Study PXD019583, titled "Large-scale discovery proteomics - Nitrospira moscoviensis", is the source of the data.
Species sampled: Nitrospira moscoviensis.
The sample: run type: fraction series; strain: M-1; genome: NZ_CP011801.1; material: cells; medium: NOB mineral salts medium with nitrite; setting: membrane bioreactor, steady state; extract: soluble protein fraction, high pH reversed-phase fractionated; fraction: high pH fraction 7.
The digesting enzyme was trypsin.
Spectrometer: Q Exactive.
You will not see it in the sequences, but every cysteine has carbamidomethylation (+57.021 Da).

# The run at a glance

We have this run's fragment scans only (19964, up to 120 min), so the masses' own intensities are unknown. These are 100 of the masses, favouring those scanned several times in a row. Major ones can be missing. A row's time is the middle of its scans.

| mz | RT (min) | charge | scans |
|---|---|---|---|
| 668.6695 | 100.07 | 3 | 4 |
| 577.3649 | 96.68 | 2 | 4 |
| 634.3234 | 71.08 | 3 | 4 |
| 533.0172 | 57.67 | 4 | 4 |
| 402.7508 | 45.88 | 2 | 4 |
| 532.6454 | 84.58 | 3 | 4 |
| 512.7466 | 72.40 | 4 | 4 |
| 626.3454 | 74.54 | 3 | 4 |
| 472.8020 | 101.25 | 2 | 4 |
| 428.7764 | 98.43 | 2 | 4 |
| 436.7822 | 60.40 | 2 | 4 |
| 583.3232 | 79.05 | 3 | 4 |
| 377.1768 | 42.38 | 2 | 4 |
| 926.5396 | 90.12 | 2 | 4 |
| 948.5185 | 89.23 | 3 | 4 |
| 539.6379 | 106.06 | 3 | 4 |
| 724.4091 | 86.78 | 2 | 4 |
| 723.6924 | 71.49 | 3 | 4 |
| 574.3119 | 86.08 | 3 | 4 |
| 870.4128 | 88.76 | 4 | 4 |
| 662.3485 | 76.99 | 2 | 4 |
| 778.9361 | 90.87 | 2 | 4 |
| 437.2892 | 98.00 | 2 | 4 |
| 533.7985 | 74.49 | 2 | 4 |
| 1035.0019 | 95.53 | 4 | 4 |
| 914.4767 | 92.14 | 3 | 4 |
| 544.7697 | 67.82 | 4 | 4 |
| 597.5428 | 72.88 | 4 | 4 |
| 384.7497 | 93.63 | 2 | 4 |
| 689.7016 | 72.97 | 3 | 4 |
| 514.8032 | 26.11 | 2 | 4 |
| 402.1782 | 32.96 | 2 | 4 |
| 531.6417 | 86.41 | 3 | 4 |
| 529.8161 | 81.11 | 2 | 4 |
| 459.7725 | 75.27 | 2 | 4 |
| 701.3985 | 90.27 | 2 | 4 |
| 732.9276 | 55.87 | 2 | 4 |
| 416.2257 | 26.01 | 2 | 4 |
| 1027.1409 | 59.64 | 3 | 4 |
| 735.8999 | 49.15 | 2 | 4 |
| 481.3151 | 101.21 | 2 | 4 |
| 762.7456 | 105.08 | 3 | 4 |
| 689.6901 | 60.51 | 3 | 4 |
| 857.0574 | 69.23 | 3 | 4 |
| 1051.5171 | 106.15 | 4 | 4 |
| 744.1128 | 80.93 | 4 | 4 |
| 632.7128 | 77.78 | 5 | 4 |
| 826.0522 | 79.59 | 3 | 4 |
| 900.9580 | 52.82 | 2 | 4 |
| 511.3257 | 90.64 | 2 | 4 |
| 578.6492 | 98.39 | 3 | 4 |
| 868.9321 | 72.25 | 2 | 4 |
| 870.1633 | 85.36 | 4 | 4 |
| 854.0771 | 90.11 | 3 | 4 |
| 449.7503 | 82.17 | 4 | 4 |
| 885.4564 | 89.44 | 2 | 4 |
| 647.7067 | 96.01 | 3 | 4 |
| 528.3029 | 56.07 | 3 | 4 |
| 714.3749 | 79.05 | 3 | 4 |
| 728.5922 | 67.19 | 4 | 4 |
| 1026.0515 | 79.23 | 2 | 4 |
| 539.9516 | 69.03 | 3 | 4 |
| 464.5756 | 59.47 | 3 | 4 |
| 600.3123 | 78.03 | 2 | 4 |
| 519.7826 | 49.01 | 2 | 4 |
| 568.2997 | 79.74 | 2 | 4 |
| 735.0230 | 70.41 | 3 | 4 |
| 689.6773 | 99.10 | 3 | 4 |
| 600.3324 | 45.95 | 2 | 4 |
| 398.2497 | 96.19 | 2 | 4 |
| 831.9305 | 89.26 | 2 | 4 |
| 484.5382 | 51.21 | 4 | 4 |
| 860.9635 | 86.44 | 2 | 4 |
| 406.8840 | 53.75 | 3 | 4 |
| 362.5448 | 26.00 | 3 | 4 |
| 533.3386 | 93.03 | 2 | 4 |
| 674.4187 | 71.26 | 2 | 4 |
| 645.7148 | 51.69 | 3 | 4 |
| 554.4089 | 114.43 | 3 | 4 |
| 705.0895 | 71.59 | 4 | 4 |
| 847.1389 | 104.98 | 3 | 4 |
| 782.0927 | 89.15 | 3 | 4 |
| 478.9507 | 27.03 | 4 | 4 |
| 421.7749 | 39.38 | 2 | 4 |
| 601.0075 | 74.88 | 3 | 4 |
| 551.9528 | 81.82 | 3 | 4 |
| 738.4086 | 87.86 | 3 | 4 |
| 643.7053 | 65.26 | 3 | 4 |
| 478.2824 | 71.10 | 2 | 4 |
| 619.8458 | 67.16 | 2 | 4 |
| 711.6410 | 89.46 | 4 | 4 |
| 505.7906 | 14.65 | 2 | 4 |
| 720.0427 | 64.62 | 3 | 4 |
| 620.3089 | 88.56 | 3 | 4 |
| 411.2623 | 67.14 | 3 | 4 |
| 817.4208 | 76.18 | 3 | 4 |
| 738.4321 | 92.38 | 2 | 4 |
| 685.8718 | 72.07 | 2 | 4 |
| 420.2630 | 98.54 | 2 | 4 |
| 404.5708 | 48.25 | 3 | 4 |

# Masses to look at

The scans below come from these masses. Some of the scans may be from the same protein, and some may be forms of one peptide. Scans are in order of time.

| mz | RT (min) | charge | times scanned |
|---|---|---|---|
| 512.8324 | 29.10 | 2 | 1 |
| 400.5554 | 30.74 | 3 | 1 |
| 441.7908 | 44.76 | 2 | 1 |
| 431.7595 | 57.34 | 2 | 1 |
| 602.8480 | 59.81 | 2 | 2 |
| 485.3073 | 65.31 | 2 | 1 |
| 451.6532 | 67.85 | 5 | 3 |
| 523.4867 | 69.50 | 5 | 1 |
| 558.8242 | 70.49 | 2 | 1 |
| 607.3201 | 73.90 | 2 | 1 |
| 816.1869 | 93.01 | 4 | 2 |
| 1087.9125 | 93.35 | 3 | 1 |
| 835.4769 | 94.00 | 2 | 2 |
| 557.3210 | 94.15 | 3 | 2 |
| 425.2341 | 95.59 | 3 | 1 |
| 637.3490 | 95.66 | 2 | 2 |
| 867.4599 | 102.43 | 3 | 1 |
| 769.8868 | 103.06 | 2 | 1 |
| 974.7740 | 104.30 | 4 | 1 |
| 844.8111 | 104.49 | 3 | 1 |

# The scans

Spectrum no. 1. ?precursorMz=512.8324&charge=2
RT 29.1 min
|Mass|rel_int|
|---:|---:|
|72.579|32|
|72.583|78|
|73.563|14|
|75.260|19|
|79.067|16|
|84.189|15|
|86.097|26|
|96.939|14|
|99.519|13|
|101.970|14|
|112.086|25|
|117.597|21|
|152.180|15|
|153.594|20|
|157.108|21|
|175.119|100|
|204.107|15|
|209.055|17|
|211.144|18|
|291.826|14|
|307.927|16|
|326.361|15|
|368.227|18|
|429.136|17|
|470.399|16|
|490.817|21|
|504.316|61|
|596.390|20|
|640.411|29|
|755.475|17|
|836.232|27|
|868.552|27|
Ions assigned: 175.119 [y1], 504.316 [precursor-NH3^2+], 640.411 [b6], 868.552 [y8], 86.097 [imm L/I], 112.086 [imm R-NH3], 157.108 [y1-H2O], 368.227 [y3-NH3], 755.475 [y7]
First choice: RLVVATPLR - 99%
Source protein: DNA2/NAM7 helicase helicase domain-containing protein (NITMOv2_0128, A0A0K2G6J9)

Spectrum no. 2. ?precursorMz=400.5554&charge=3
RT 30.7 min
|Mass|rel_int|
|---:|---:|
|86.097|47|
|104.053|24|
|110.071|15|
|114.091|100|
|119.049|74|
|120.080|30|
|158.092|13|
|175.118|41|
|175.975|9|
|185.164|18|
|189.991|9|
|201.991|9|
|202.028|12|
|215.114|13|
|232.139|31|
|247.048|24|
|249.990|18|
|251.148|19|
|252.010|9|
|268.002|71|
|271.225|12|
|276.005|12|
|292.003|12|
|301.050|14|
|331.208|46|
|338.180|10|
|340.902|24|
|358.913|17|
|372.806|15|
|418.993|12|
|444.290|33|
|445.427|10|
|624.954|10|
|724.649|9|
Ions assigned: 86.097 [imm L/I], 331.208 [y3], 175.118 [y1], 444.290 [y4], 232.139 [y2], 104.053 [imm M], 251.148 [b2], 110.071 [imm H], 158.092 [y1-NH3], 215.114 [y2-NH3], 338.180 [b3]
First choice: LHSTSMVLVGR - 99%
Source protein: Precorrin-4 C(11)-methyltransferase (cobM, A0A0K2GAQ3)

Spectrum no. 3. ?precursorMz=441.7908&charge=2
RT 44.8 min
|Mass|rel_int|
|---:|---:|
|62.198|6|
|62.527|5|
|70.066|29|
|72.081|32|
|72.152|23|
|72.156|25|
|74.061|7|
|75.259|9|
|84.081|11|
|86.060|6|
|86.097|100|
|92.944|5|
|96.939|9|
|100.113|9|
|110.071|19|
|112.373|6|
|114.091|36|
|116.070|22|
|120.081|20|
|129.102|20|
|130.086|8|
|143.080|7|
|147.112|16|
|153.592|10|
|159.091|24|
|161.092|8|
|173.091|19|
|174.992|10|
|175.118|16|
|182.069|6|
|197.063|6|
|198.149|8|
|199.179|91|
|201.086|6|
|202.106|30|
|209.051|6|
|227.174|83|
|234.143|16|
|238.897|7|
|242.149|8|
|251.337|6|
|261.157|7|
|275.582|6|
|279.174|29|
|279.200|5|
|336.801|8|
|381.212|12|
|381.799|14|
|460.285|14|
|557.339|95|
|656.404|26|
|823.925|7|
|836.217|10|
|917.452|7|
Ions assigned: 86.097 [imm L/I], 557.339 [y5], 199.179 [a2], 227.174 [b2], 72.081 [imm V], 279.174 [y5^2+], 70.066 [imm P], 656.404 [y6], 175.118 [y1], 460.285 [y4]
First choice: ILVPSVVR - 99%
Source protein: Phospholipase D Active site motif family protein (cls, A0A0K2GBV4)

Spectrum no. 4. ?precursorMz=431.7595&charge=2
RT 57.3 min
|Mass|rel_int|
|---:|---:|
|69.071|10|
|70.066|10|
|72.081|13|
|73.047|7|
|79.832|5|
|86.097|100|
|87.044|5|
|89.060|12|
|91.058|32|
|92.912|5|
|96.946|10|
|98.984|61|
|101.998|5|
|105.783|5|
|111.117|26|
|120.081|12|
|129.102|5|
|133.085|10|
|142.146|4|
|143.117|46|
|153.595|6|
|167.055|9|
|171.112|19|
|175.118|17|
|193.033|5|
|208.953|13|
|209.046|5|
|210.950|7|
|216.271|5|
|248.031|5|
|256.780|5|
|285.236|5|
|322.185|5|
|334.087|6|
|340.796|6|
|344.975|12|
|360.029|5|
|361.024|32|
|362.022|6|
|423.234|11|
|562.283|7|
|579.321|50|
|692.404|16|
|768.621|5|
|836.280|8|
Ions assigned: 86.097 [imm L/I], 579.321 [y5], 143.117 [a2], 171.112 [b2], 175.118 [y1], 692.404 [y6], 72.081 [imm V], 120.081 [imm F], 423.234 [y3], 322.185 [y2]
First choice: GLLGVTFR - 99%
Source protein: HipA-like C-terminal domain-containing protein (NITMOv2_1462, A0A0K2GAI4)

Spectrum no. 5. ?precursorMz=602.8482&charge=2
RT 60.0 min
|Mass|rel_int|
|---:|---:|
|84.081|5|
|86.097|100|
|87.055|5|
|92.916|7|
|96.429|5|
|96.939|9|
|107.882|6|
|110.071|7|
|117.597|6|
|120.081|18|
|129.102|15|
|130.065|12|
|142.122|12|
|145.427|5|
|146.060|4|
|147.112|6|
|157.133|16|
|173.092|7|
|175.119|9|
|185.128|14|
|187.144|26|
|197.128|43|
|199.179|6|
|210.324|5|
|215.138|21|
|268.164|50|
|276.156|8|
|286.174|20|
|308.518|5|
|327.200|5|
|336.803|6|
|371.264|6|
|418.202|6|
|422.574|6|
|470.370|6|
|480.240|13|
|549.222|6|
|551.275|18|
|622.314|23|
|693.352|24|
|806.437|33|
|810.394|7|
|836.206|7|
Ions assigned: 86.097 [imm L/I], 268.164 [b3-H2O], 197.128 [b2-H2O], 806.437 [y8], 187.144 [a2], 693.352 [y7], 622.314 [y6], 215.138 [b2], 286.174 [b3], 120.081 [imm F], 551.275 [y5], 157.133 [int. AI-CO], 129.102 [y1-H2O], 185.128 [int. AI], 480.240 [y4], 276.156 [y2], 173.092 [int. TA], 147.112 [y1], 84.081 [imm K-NH3], 327.200 [int. IAAA]
First choice: ITAIIAAAGFEK - 99%
Source protein: Phosphoenolpyruvate mutase (pepM, A0A0K2G853)

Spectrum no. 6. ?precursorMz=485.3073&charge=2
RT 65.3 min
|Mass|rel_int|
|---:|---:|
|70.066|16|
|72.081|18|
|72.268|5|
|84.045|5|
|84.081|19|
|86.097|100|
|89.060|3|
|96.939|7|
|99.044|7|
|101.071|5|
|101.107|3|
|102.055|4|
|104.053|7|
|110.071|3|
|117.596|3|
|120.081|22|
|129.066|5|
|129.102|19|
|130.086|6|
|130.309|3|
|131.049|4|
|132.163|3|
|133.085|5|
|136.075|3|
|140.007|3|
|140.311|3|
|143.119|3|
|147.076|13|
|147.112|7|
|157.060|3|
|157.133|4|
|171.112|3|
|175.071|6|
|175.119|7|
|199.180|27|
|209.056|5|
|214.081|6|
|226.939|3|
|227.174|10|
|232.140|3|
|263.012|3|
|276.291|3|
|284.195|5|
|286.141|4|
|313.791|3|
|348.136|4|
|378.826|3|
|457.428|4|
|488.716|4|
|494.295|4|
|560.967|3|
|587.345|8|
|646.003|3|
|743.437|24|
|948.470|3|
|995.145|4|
Ions assigned: 86.097 [imm L/I], 199.180 [a2], 743.437 [y7], 72.081 [imm V], 227.174 [b2], 587.345 [y5], 175.119 [y1], 84.045 [imm E-H2O], 284.195 [b3], 286.141 [int. GVE], 494.295 [b5-H2O], 102.055 [imm E], 232.140 [y2], 171.112 [int. LG], 143.119 [int. LG-CO]
First choice: ILGVELIGR - 98%
Source protein: Putative Helicase (NITMOv2_3343, A0A0K2GFK9)

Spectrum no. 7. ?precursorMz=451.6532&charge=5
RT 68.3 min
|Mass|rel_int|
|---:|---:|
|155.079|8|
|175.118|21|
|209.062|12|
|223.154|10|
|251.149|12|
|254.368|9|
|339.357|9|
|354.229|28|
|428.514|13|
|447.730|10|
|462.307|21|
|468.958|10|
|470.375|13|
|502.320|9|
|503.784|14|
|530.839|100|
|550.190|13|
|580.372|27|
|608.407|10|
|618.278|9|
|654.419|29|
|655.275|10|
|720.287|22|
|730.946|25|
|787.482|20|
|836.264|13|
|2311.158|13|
Ions assigned: 530.839 [y9^2+], 654.419 [y6], 354.229 [y9^3+], 580.372 [y10^2+], 730.946 [y13^2+], 175.118 [y1], 462.307 [y8^2+], 787.482 [y14^2+], 251.149 [int. HL], 223.154 [int. HL-CO], 155.079 [int. GP]
First choice: IEDDAHLGPFVHLRPGVLIR - 90%
Source protein: Bifunctional protein GlmU (glmU, A0A0K2GFU2)

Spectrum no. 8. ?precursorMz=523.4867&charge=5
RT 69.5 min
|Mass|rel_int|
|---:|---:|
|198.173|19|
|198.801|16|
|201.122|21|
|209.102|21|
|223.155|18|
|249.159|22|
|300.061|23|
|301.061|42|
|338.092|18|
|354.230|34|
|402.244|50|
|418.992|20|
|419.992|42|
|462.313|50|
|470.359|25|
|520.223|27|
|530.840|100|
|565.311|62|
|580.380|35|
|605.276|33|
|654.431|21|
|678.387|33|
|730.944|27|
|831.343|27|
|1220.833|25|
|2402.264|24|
Ions assigned: 530.840 [y9^2+], 462.313 [y8^2+], 580.380 [y10^2+], 354.230 [y9^3+], 605.276 [b11^2+], 730.944 [y13^2+], 831.343 [b7], 520.223 [b9^2+], 654.431 [y6], 209.102 [int. AH]
First choice: DSRIEDDAHLGPFVHLRPGVLIR as its M+1 isotope - 90%
Source protein: Bifunctional protein GlmU (glmU, A0A0K2GFU2)

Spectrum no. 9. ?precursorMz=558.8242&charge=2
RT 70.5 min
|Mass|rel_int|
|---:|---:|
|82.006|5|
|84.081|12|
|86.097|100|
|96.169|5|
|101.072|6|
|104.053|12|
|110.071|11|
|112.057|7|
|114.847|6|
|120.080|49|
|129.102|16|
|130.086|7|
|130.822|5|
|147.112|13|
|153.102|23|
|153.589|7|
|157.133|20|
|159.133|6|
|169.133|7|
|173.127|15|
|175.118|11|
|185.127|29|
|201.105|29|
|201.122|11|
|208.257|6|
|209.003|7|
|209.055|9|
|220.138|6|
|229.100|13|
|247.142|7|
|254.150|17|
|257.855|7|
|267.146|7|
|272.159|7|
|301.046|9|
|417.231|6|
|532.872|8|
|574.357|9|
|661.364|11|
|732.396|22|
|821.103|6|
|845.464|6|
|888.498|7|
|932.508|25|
Ions assigned: 86.097 [imm L/I], 185.127 [b2], 932.508 [y8], 732.396 [y6], 157.133 [a2], 254.150 [b3-H2O], 173.127 [int. SL-CO], 104.053 [imm M], 175.118 [y1], 661.364 [y5], 201.122 [int. SL], 272.159 [b3]
First choice: LASLAMELIR - 99%
Source protein: DNA2/NAM7 helicase helicase domain-containing protein (NITMOv2_0128, A0A0K2G6J9)

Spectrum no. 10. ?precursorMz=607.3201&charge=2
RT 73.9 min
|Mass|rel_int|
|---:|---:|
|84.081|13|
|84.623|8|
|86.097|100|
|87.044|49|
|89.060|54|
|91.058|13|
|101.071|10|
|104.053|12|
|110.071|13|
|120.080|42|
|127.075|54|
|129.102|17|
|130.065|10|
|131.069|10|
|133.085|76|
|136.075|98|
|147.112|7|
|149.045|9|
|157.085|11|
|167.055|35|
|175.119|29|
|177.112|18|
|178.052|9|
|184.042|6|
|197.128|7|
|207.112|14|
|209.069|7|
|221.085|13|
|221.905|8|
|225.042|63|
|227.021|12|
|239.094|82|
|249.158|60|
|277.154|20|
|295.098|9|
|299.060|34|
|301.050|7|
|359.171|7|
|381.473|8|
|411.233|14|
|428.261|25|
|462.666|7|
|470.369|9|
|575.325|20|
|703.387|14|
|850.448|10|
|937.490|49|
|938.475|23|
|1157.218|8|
Ions assigned: 86.097 [imm L/I], 136.075 [imm Y], 249.158 [a2], 937.490 [y8], 120.080 [imm F], 175.119 [y1], 428.261 [y4], 575.325 [y5], 277.154 [b2], 703.387 [y6], 411.233 [y4-NH3], 850.448 [y7], 101.071 [imm Q]
First choice: LYSFQFPGVR - 99%
Source protein: Putative Helicase (NITMOv2_3343, A0A0K2GFK9)

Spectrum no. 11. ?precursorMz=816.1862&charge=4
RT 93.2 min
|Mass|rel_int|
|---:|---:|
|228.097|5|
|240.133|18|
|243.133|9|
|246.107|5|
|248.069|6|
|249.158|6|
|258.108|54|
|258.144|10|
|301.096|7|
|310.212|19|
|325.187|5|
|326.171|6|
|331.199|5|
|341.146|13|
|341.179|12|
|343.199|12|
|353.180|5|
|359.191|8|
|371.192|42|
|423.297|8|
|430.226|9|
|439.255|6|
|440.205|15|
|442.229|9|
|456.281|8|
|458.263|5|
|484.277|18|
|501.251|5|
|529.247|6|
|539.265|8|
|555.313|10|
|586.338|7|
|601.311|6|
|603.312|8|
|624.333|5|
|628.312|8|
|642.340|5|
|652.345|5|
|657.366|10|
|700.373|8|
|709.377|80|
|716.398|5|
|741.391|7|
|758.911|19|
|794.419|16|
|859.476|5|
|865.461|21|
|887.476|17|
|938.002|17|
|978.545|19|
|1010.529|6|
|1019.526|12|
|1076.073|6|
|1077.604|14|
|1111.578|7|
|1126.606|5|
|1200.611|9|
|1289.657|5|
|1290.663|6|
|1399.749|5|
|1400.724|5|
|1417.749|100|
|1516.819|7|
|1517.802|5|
Ions assigned: 1417.749 [y13], 709.377 [y13^2+], 258.108 [b3], 371.192 [b4], 865.461 [y8], 978.545 [y9], 758.911 [y14^2+], 310.212 [int. PIV], 484.277 [b5], 240.133 [int. GSL-H2O], 887.476 [y17^2+], 938.002 [y18^2+], 794.419 [y7], 1077.604 [y10], 341.146 [int. PNE], 343.199 [a4], 1019.526 [y19^2+], 555.313 [b6], 258.144 [int. GSL], 657.366 [y6], 243.133 [int. EL], 430.226 [y4], 423.297 [int. PIVL], 456.281 [a5], 359.191 [int. TGSL], 700.373 [y13-H2O^2+], 1111.578 [b11], 586.338 [y5], 1516.819 [y14], 1076.073 [y20^2+], 248.069 [int. SC], 1010.529 [y19-H2O^2+], 642.340 [b7], 228.097 [int. TGS-H2O], 652.345 [y12-NH3^2+], 624.333 [b7-H2O], 353.180 [b4-H2O], 1399.749 [y13-H2O], 1400.724 [y13-NH3], 246.107 [int. TGS]
First choice: GAELIASCPIVLYTGSLVPNEVIAHARPDAK - 99%
Source protein: Precorrin-4 C(11)-methyltransferase (cobM, A0A0K2GAQ3)

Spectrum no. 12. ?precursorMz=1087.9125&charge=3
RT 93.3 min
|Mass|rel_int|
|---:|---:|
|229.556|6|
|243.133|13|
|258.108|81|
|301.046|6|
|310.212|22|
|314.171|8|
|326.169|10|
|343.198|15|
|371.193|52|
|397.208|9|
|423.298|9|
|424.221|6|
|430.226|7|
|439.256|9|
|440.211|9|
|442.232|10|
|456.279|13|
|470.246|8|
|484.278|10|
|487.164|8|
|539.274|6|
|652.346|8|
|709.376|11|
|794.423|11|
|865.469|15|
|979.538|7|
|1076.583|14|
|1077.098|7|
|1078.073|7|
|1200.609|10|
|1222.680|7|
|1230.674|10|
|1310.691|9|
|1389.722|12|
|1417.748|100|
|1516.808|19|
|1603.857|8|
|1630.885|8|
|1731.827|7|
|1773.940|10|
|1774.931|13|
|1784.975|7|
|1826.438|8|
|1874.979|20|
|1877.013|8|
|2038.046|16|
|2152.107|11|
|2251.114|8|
Same neutral mass as scan 11, in a different charge state and at about the same time. Recurring here: that scan's b4, b5, y4, y7, y8, y13, y13^2+ and y14.
Ions assigned: 1417.748 [y13], 258.108 [b3], 371.193 [b4], 310.212 [int. PIV], 1874.979 [y18], 1516.808 [y14], 2038.046 [y19], 343.198 [a4], 865.469 [y8], 243.133 [int. EL], 456.279 [a5], 1774.931 [y17 13C], 1389.722 [y26^2+], 794.423 [y7], 709.376 [y13^2+], 1773.940 [y17], 1230.674 [y23^2+], 484.278 [b5], 440.211 [int. VPNE], 1310.691 [y24^2+], 314.171 [int. AEL], 652.346 [y12-NH3^2+], 430.226 [y4], 424.221 [y8-H2O^2+]
First choice: GAELIASCPIVLYTGSLVPNEVIAHARPDAK - 90%
Source protein: Precorrin-4 C(11)-methyltransferase (cobM, A0A0K2GAQ3)

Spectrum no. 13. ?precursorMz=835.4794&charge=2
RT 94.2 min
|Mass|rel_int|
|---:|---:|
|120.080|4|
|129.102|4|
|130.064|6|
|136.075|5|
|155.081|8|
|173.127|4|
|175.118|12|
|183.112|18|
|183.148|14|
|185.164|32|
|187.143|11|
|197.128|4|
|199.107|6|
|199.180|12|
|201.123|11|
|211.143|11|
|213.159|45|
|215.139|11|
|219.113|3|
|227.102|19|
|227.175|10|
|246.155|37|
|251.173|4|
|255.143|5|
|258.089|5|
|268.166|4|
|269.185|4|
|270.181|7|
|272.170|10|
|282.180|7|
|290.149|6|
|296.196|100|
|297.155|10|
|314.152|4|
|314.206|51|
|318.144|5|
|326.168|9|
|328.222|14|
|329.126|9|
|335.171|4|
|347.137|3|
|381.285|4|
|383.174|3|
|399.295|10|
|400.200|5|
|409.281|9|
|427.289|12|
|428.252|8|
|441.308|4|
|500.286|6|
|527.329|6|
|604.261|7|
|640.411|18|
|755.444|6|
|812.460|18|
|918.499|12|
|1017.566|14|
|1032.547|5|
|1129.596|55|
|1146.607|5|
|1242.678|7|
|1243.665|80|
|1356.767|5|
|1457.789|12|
Ions assigned: 296.196 [b3-H2O], 1243.665 [y11], 314.206 [b3], 213.159 [b2], 185.164 [a2], 227.102 [int. PE], 640.411 [y6], 183.112 [int. VT-H2O], 183.148 [int. LP-CO], 1017.566 [y9], 918.499 [y8], 1457.789 [y13], 175.118 [y1], 427.289 [b4], 201.123 [int. VT], 215.139 [int. TL], 211.143 [int. LP], 187.143 [int. TL-CO], 399.295 [a4], 272.170 [y2], 326.168 [int. PEV], 409.281 [b4-H2O], 270.181 [int. IVG], 604.261 [int. PEVYD], 755.444 [y7], 500.286 [y9-H2O^2+], 199.107 [int. PE-CO], 527.329 [y5], 1146.607 [y10], 255.143 [y2-NH3], 136.075 [imm Y], 197.128 [int. VP], 173.127 [int. VT-CO]
First choice: IVTLPEVYDIVGVPR - 99%
Source protein: Phosphoenolpyruvate mutase (pepM, A0A0K2G853)

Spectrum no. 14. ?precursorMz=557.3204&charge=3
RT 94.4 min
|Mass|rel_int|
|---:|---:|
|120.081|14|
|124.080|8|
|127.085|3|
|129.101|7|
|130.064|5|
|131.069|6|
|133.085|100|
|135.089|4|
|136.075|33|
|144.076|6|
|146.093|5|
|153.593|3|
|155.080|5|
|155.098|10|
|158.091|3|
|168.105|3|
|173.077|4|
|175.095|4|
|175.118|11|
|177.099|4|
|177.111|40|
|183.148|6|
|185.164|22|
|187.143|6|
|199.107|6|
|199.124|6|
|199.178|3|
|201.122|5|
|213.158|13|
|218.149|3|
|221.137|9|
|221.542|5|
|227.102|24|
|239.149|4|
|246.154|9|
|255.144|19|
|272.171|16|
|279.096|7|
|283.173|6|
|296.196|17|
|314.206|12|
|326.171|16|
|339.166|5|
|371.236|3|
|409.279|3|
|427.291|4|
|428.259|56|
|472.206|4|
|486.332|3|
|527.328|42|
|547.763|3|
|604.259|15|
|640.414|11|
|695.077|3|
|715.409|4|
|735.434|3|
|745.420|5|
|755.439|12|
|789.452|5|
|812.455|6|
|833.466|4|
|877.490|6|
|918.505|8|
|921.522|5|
Same neutral mass as scan 13, in a different charge state and at about the same time. Shared peaks include that scan's b3, b4, y1, y2, y5, y6, y7 and y8.
Ions assigned: 428.259 [y4], 527.328 [y5], 136.075 [imm Y], 227.102 [int. PE], 185.164 [a2], 255.144 [y2-NH3], 296.196 [b3-H2O], 326.171 [int. PEV], 272.171 [y2], 604.259 [int. PEVYD], 213.158 [b2], 755.439 [y7], 314.206 [b3], 640.414 [y6], 175.118 [y1], 918.505 [y8], 279.096 [int. YD], 199.107 [int. PE-CO], 201.122 [int. VT], 427.291 [b4], 371.236 [y3], 409.279 [b4-H2O], 158.091 [y1-NH3]
First choice: IVTLPEVYDIVGVPR - 99%
Source protein: Phosphoenolpyruvate mutase (pepM, A0A0K2G853)

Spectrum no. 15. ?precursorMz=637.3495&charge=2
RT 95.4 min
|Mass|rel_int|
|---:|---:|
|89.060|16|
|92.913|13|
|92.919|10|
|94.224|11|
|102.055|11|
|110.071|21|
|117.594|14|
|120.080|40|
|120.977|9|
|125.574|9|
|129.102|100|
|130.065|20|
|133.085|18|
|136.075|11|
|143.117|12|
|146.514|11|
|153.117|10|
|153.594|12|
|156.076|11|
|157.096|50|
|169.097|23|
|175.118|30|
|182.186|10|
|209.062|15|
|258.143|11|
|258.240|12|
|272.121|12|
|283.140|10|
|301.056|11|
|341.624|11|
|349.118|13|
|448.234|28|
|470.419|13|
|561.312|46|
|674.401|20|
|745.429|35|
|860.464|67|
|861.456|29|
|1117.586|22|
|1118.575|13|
Ions assigned: 129.102 [a2], 860.464 [y8], 157.096 [b2], 561.312 [y5], 745.429 [y7], 175.118 [y1], 448.234 [y4], 1117.586 [y11], 674.401 [y6], 258.143 [int. SGL], 283.140 [b4-H2O]
First choice: GVSGLDALLAAMR - 99%
Source protein: Uncharacterized protein (NITMOv2_4505, A0A0K2GJ28)

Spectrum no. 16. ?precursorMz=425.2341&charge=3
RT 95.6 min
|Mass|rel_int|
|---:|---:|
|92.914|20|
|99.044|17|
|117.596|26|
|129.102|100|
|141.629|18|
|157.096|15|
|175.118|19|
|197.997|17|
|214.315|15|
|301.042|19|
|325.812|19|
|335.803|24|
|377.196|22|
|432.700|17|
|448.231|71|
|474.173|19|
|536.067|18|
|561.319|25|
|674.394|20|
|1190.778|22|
The same neutral mass as scan 15, in a different charge state and at about the same time. Shared peaks include scan 15's b2, y1, y4, y5 and y6.
Ions assigned: 129.102 [a2], 448.231 [y4], 561.319 [y5], 377.196 [y3], 674.394 [y6], 175.118 [y1], 157.096 [b2]
First choice: GVSGLDALLAAMR - 99%
Source protein: Uncharacterized protein (NITMOv2_4505, A0A0K2GJ28)

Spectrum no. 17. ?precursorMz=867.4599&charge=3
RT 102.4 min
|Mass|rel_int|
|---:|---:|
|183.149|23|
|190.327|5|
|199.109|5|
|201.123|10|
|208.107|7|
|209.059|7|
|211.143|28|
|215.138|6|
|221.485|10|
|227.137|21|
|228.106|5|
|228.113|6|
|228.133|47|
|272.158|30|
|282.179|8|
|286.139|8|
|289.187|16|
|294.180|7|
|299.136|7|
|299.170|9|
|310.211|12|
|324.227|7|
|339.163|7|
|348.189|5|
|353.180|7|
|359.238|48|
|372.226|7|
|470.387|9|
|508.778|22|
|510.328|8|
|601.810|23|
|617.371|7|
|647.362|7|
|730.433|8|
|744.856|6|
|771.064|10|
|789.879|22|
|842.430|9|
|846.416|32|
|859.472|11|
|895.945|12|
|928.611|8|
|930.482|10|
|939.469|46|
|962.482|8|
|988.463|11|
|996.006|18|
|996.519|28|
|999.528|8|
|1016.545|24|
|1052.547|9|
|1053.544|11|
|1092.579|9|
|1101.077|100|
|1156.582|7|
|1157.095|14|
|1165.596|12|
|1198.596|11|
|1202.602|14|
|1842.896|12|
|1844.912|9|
Ions assigned: 1101.077 [y20^2+], 359.238 [y3], 228.133 [int. VQ], 939.469 [y17^2+], 846.416 [y15^2+], 272.158 [b3], 211.143 [int. PL], 1016.545 [y9], 601.810 [y11^2+], 183.149 [int. PL-CO], 508.778 [y9^2+], 789.879 [y14^2+], 996.006 [y18^2+], 1202.602 [y11], 1157.095 [b22^2+], 895.945 [y16^2+], 201.123 [int. LS], 1052.547 [y19^2+], 1092.579 [y20-NH3^2+], 299.170 [int. AVQ], 510.328 [int. PLLSV], 999.528 [b19^2+], 324.227 [int. PLL], 1156.582 [y21-NH3^2+]
First choice: TAVQPLLSVLFNDADSAVREDAIR - 99%
Source protein: HEAT repeat domain-containing protein (NITMOv2_4498, A0A0K2GJS3)

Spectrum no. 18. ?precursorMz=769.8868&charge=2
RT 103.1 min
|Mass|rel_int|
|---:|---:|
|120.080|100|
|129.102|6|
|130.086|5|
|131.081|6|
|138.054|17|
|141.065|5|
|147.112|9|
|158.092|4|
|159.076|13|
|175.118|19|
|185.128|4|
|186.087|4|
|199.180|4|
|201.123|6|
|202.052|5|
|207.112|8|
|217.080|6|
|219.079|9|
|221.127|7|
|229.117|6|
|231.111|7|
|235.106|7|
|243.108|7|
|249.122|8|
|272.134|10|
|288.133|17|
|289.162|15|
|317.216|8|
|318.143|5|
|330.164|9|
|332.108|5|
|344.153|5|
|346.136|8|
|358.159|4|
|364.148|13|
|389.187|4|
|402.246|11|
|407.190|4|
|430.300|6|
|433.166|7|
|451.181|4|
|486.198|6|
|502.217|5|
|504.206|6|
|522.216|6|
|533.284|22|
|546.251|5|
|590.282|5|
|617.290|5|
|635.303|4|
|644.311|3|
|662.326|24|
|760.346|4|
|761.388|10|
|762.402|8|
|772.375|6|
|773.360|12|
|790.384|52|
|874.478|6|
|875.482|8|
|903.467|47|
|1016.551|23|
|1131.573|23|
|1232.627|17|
Ions assigned: 120.080 [imm F], 790.384 [y6], 903.467 [y7], 662.326 [y5], 1131.573 [y9], 1016.551 [y8], 533.284 [y4], 175.118 [y1], 288.133 [b3-H2O], 1232.627 [y10], 289.162 [y2], 364.148 [int. FTD], 159.076 [b2], 773.360 [y6-NH3], 402.246 [y3], 272.134 [y2-NH3], 330.164 [int. TDL], 346.136 [int. FTD-H2O], 249.122 [int. FT], 207.112 [int. SF-CO], 235.106 [int. SF], 231.111 [int. FT-H2O], 221.127 [int. FT-CO], 522.216 [b5], 229.117 [int. DL], 504.206 [b5-H2O], 217.080 [int. TD], 772.375 [y6-H2O], 131.081 [a2], 201.123 [int. DL-CO], 141.065 [b2-H2O], 617.290 [b6-H2O], 451.181 [int. SFTD], 407.190 [b4], 158.092 [y1-NH3], 635.303 [b6], 644.311 [y5-H2O]
First choice: ASFTDLIQEMINR as its M+1 isotope - 99%
Source protein: Phosphoenolpyruvate mutase (pepM, A0A0K2G853)

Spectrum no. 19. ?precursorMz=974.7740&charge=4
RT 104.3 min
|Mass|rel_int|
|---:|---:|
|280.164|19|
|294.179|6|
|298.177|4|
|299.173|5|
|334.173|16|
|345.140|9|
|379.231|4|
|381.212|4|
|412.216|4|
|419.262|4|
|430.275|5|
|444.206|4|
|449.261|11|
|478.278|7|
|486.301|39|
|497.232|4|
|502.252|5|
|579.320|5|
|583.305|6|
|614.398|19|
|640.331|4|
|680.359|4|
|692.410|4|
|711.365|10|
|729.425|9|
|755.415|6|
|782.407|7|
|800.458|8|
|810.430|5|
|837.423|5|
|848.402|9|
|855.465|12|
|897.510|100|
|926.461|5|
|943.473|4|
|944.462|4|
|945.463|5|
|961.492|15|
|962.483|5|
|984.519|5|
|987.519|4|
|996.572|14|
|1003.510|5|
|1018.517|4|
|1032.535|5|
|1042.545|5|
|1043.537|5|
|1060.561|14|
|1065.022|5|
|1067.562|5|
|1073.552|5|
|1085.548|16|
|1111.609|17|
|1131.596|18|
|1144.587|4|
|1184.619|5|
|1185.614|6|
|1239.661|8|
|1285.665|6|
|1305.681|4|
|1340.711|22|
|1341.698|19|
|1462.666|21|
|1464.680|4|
Ions assigned: 897.510 [y9], 1340.711 [y13], 280.164 [int. PVT-H2O], 614.398 [y6], 1131.596 [b11], 1111.609 [y11], 961.492 [b9], 1060.561 [b10], 996.572 [y10], 449.261 [y9^2+], 345.140 [int. DTQ], 848.402 [b8], 729.425 [y7], 800.458 [y8], 1239.661 [y12], 583.305 [int. PVTVGE], 945.463 [b9-NH3 13C], 430.275 [y4], 1043.537 [b10-NH3], 1042.545 [b10-H2O], 943.473 [b9-H2O], 444.206 [int. VTQD], 944.462 [b9-NH3], 298.177 [int. PVT]
First choice: VFLGSDTQLVAPVTVGEGAVIAAGTTVTQDVPADALAIAR as its M+2 isotope - 90%
Source protein: Bifunctional protein GlmU (glmU, A0A0K2GFU2)

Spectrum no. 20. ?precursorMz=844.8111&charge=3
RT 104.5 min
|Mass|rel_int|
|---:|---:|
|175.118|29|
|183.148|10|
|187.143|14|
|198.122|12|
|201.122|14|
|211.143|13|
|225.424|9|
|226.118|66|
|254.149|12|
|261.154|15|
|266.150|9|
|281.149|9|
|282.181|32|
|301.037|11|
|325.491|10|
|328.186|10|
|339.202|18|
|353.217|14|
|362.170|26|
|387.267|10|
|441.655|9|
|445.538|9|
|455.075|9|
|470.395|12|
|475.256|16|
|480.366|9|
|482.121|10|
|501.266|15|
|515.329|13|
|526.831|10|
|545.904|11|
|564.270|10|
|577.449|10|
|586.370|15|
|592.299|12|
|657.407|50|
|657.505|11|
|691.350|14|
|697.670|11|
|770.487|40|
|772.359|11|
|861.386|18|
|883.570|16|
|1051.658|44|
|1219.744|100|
Ions assigned: 1219.744 [y13], 226.118 [int. PQ], 657.407 [y7], 1051.658 [y11], 770.487 [y8], 282.181 [int. IPA], 175.118 [y1], 362.170 [b3], 339.202 [int. PQI], 475.256 [b4], 883.570 [y9], 586.370 [y6], 353.217 [int. APAL], 515.329 [y5], 211.143 [int. IP], 198.122 [int. PQ-CO], 387.267 [y3], 328.186 [int. DVL], 183.148 [int. IP-CO], 266.150 [int. PAP]
First choice: FDVLIADEAPQIPAPALLAAAGLVR as its M+1 isotope - 90%
Source protein: DNA2/NAM7 helicase helicase domain-containing protein (NITMOv2_0128, A0A0K2G6J9)

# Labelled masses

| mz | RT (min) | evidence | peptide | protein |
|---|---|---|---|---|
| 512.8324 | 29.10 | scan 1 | RLVVATPLR | DNA2/NAM7 helicase helicase domain-containing protein (A0A0K2G6J9) |
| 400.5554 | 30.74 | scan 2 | LHSTSMVLVGR | cobM |
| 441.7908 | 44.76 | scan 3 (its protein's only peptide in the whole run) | ILVPSVVR | cls (rests on one peptide) |
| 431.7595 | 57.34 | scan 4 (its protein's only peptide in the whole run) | GLLGVTFR | HipA-like C-terminal domain-containing protein (A0A0K2GAI4) (rests on one peptide) |
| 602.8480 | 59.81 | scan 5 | ITAIIAAAGFEK | pepM |
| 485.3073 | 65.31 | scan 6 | ILGVELIGR | Putative Helicase (A0A0K2GFK9) |
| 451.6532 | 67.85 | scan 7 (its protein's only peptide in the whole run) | IEDDAHLGPFVHLRPGVLIR | glmU (rests on one peptide) |
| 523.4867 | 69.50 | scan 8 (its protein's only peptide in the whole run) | DSRIEDDAHLGPFVHLRPGVLIR as its M+1 isotope | glmU (rests on one peptide) |
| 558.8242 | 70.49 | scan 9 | LASLAMELIR | DNA2/NAM7 helicase helicase domain-containing protein (A0A0K2G6J9) |
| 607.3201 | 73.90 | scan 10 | LYSFQFPGVR | Putative Helicase (A0A0K2GFK9) |
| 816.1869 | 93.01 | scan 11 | GAELIASCPIVLYTGSLVPNEVIAHARPDAK | cobM |
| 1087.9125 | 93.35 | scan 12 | GAELIASCPIVLYTGSLVPNEVIAHARPDAK | cobM |
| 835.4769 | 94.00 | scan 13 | IVTLPEVYDIVGVPR | pepM |
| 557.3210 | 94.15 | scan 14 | IVTLPEVYDIVGVPR | pepM |
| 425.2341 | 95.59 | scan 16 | GVSGLDALLAAMR | Uncharacterized protein (A0A0K2GJ28) |
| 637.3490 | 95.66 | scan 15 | GVSGLDALLAAMR | Uncharacterized protein (A0A0K2GJ28) |
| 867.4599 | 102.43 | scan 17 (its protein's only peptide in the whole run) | TAVQPLLSVLFNDADSAVREDAIR | HEAT repeat domain-containing protein (A0A0K2GJS3) (rests on one peptide) |
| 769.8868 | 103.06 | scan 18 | ASFTDLIQEMINR as its M+1 isotope | pepM |
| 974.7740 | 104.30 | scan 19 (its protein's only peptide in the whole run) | VFLGSDTQLVAPVTVGEGAVIAAGTTVTQDVPADALAIAR as its M+2 isotope | glmU (rests on one peptide) |
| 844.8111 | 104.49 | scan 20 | FDVLIADEAPQIPAPALLAAAGLVR as its M+1 isotope | DNA2/NAM7 helicase helicase domain-containing protein (A0A0K2G6J9) |

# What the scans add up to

- Scans 1, 9 and 20: 3 peptides of DNA2/NAM7 helicase helicase domain-containing protein (NITMOv2_0128, A0A0K2G6J9). These scans cover residues 173-182, 412-420 and 432-456 of its 485 residues.
- Scans 2, 11 and 12: 2 peptides of Precorrin-4 C(11)-methyltransferase (cobM, A0A0K2GAQ3). These scans cover residues 20-50 and 216-226 of its 263 residues.
- Scans 5, 13, 14 and 18: 3 peptides of Phosphoenolpyruvate mutase (pepM, A0A0K2G853). These scans cover residues 266-280, 296-307 and 516-528 of its 559 residues.
- Scans 6 and 10: 2 peptides of Putative Helicase (NITMOv2_3343, A0A0K2GFK9). These scans cover residues 1177-1186 and 1207-1215 of its 1244 residues.
- Scans 7, 8 and 19: 3 peptides of Bifunctional protein GlmU (glmU, A0A0K2GFU2). These scans cover residues 344-366 and 428-467 of its 521 residues.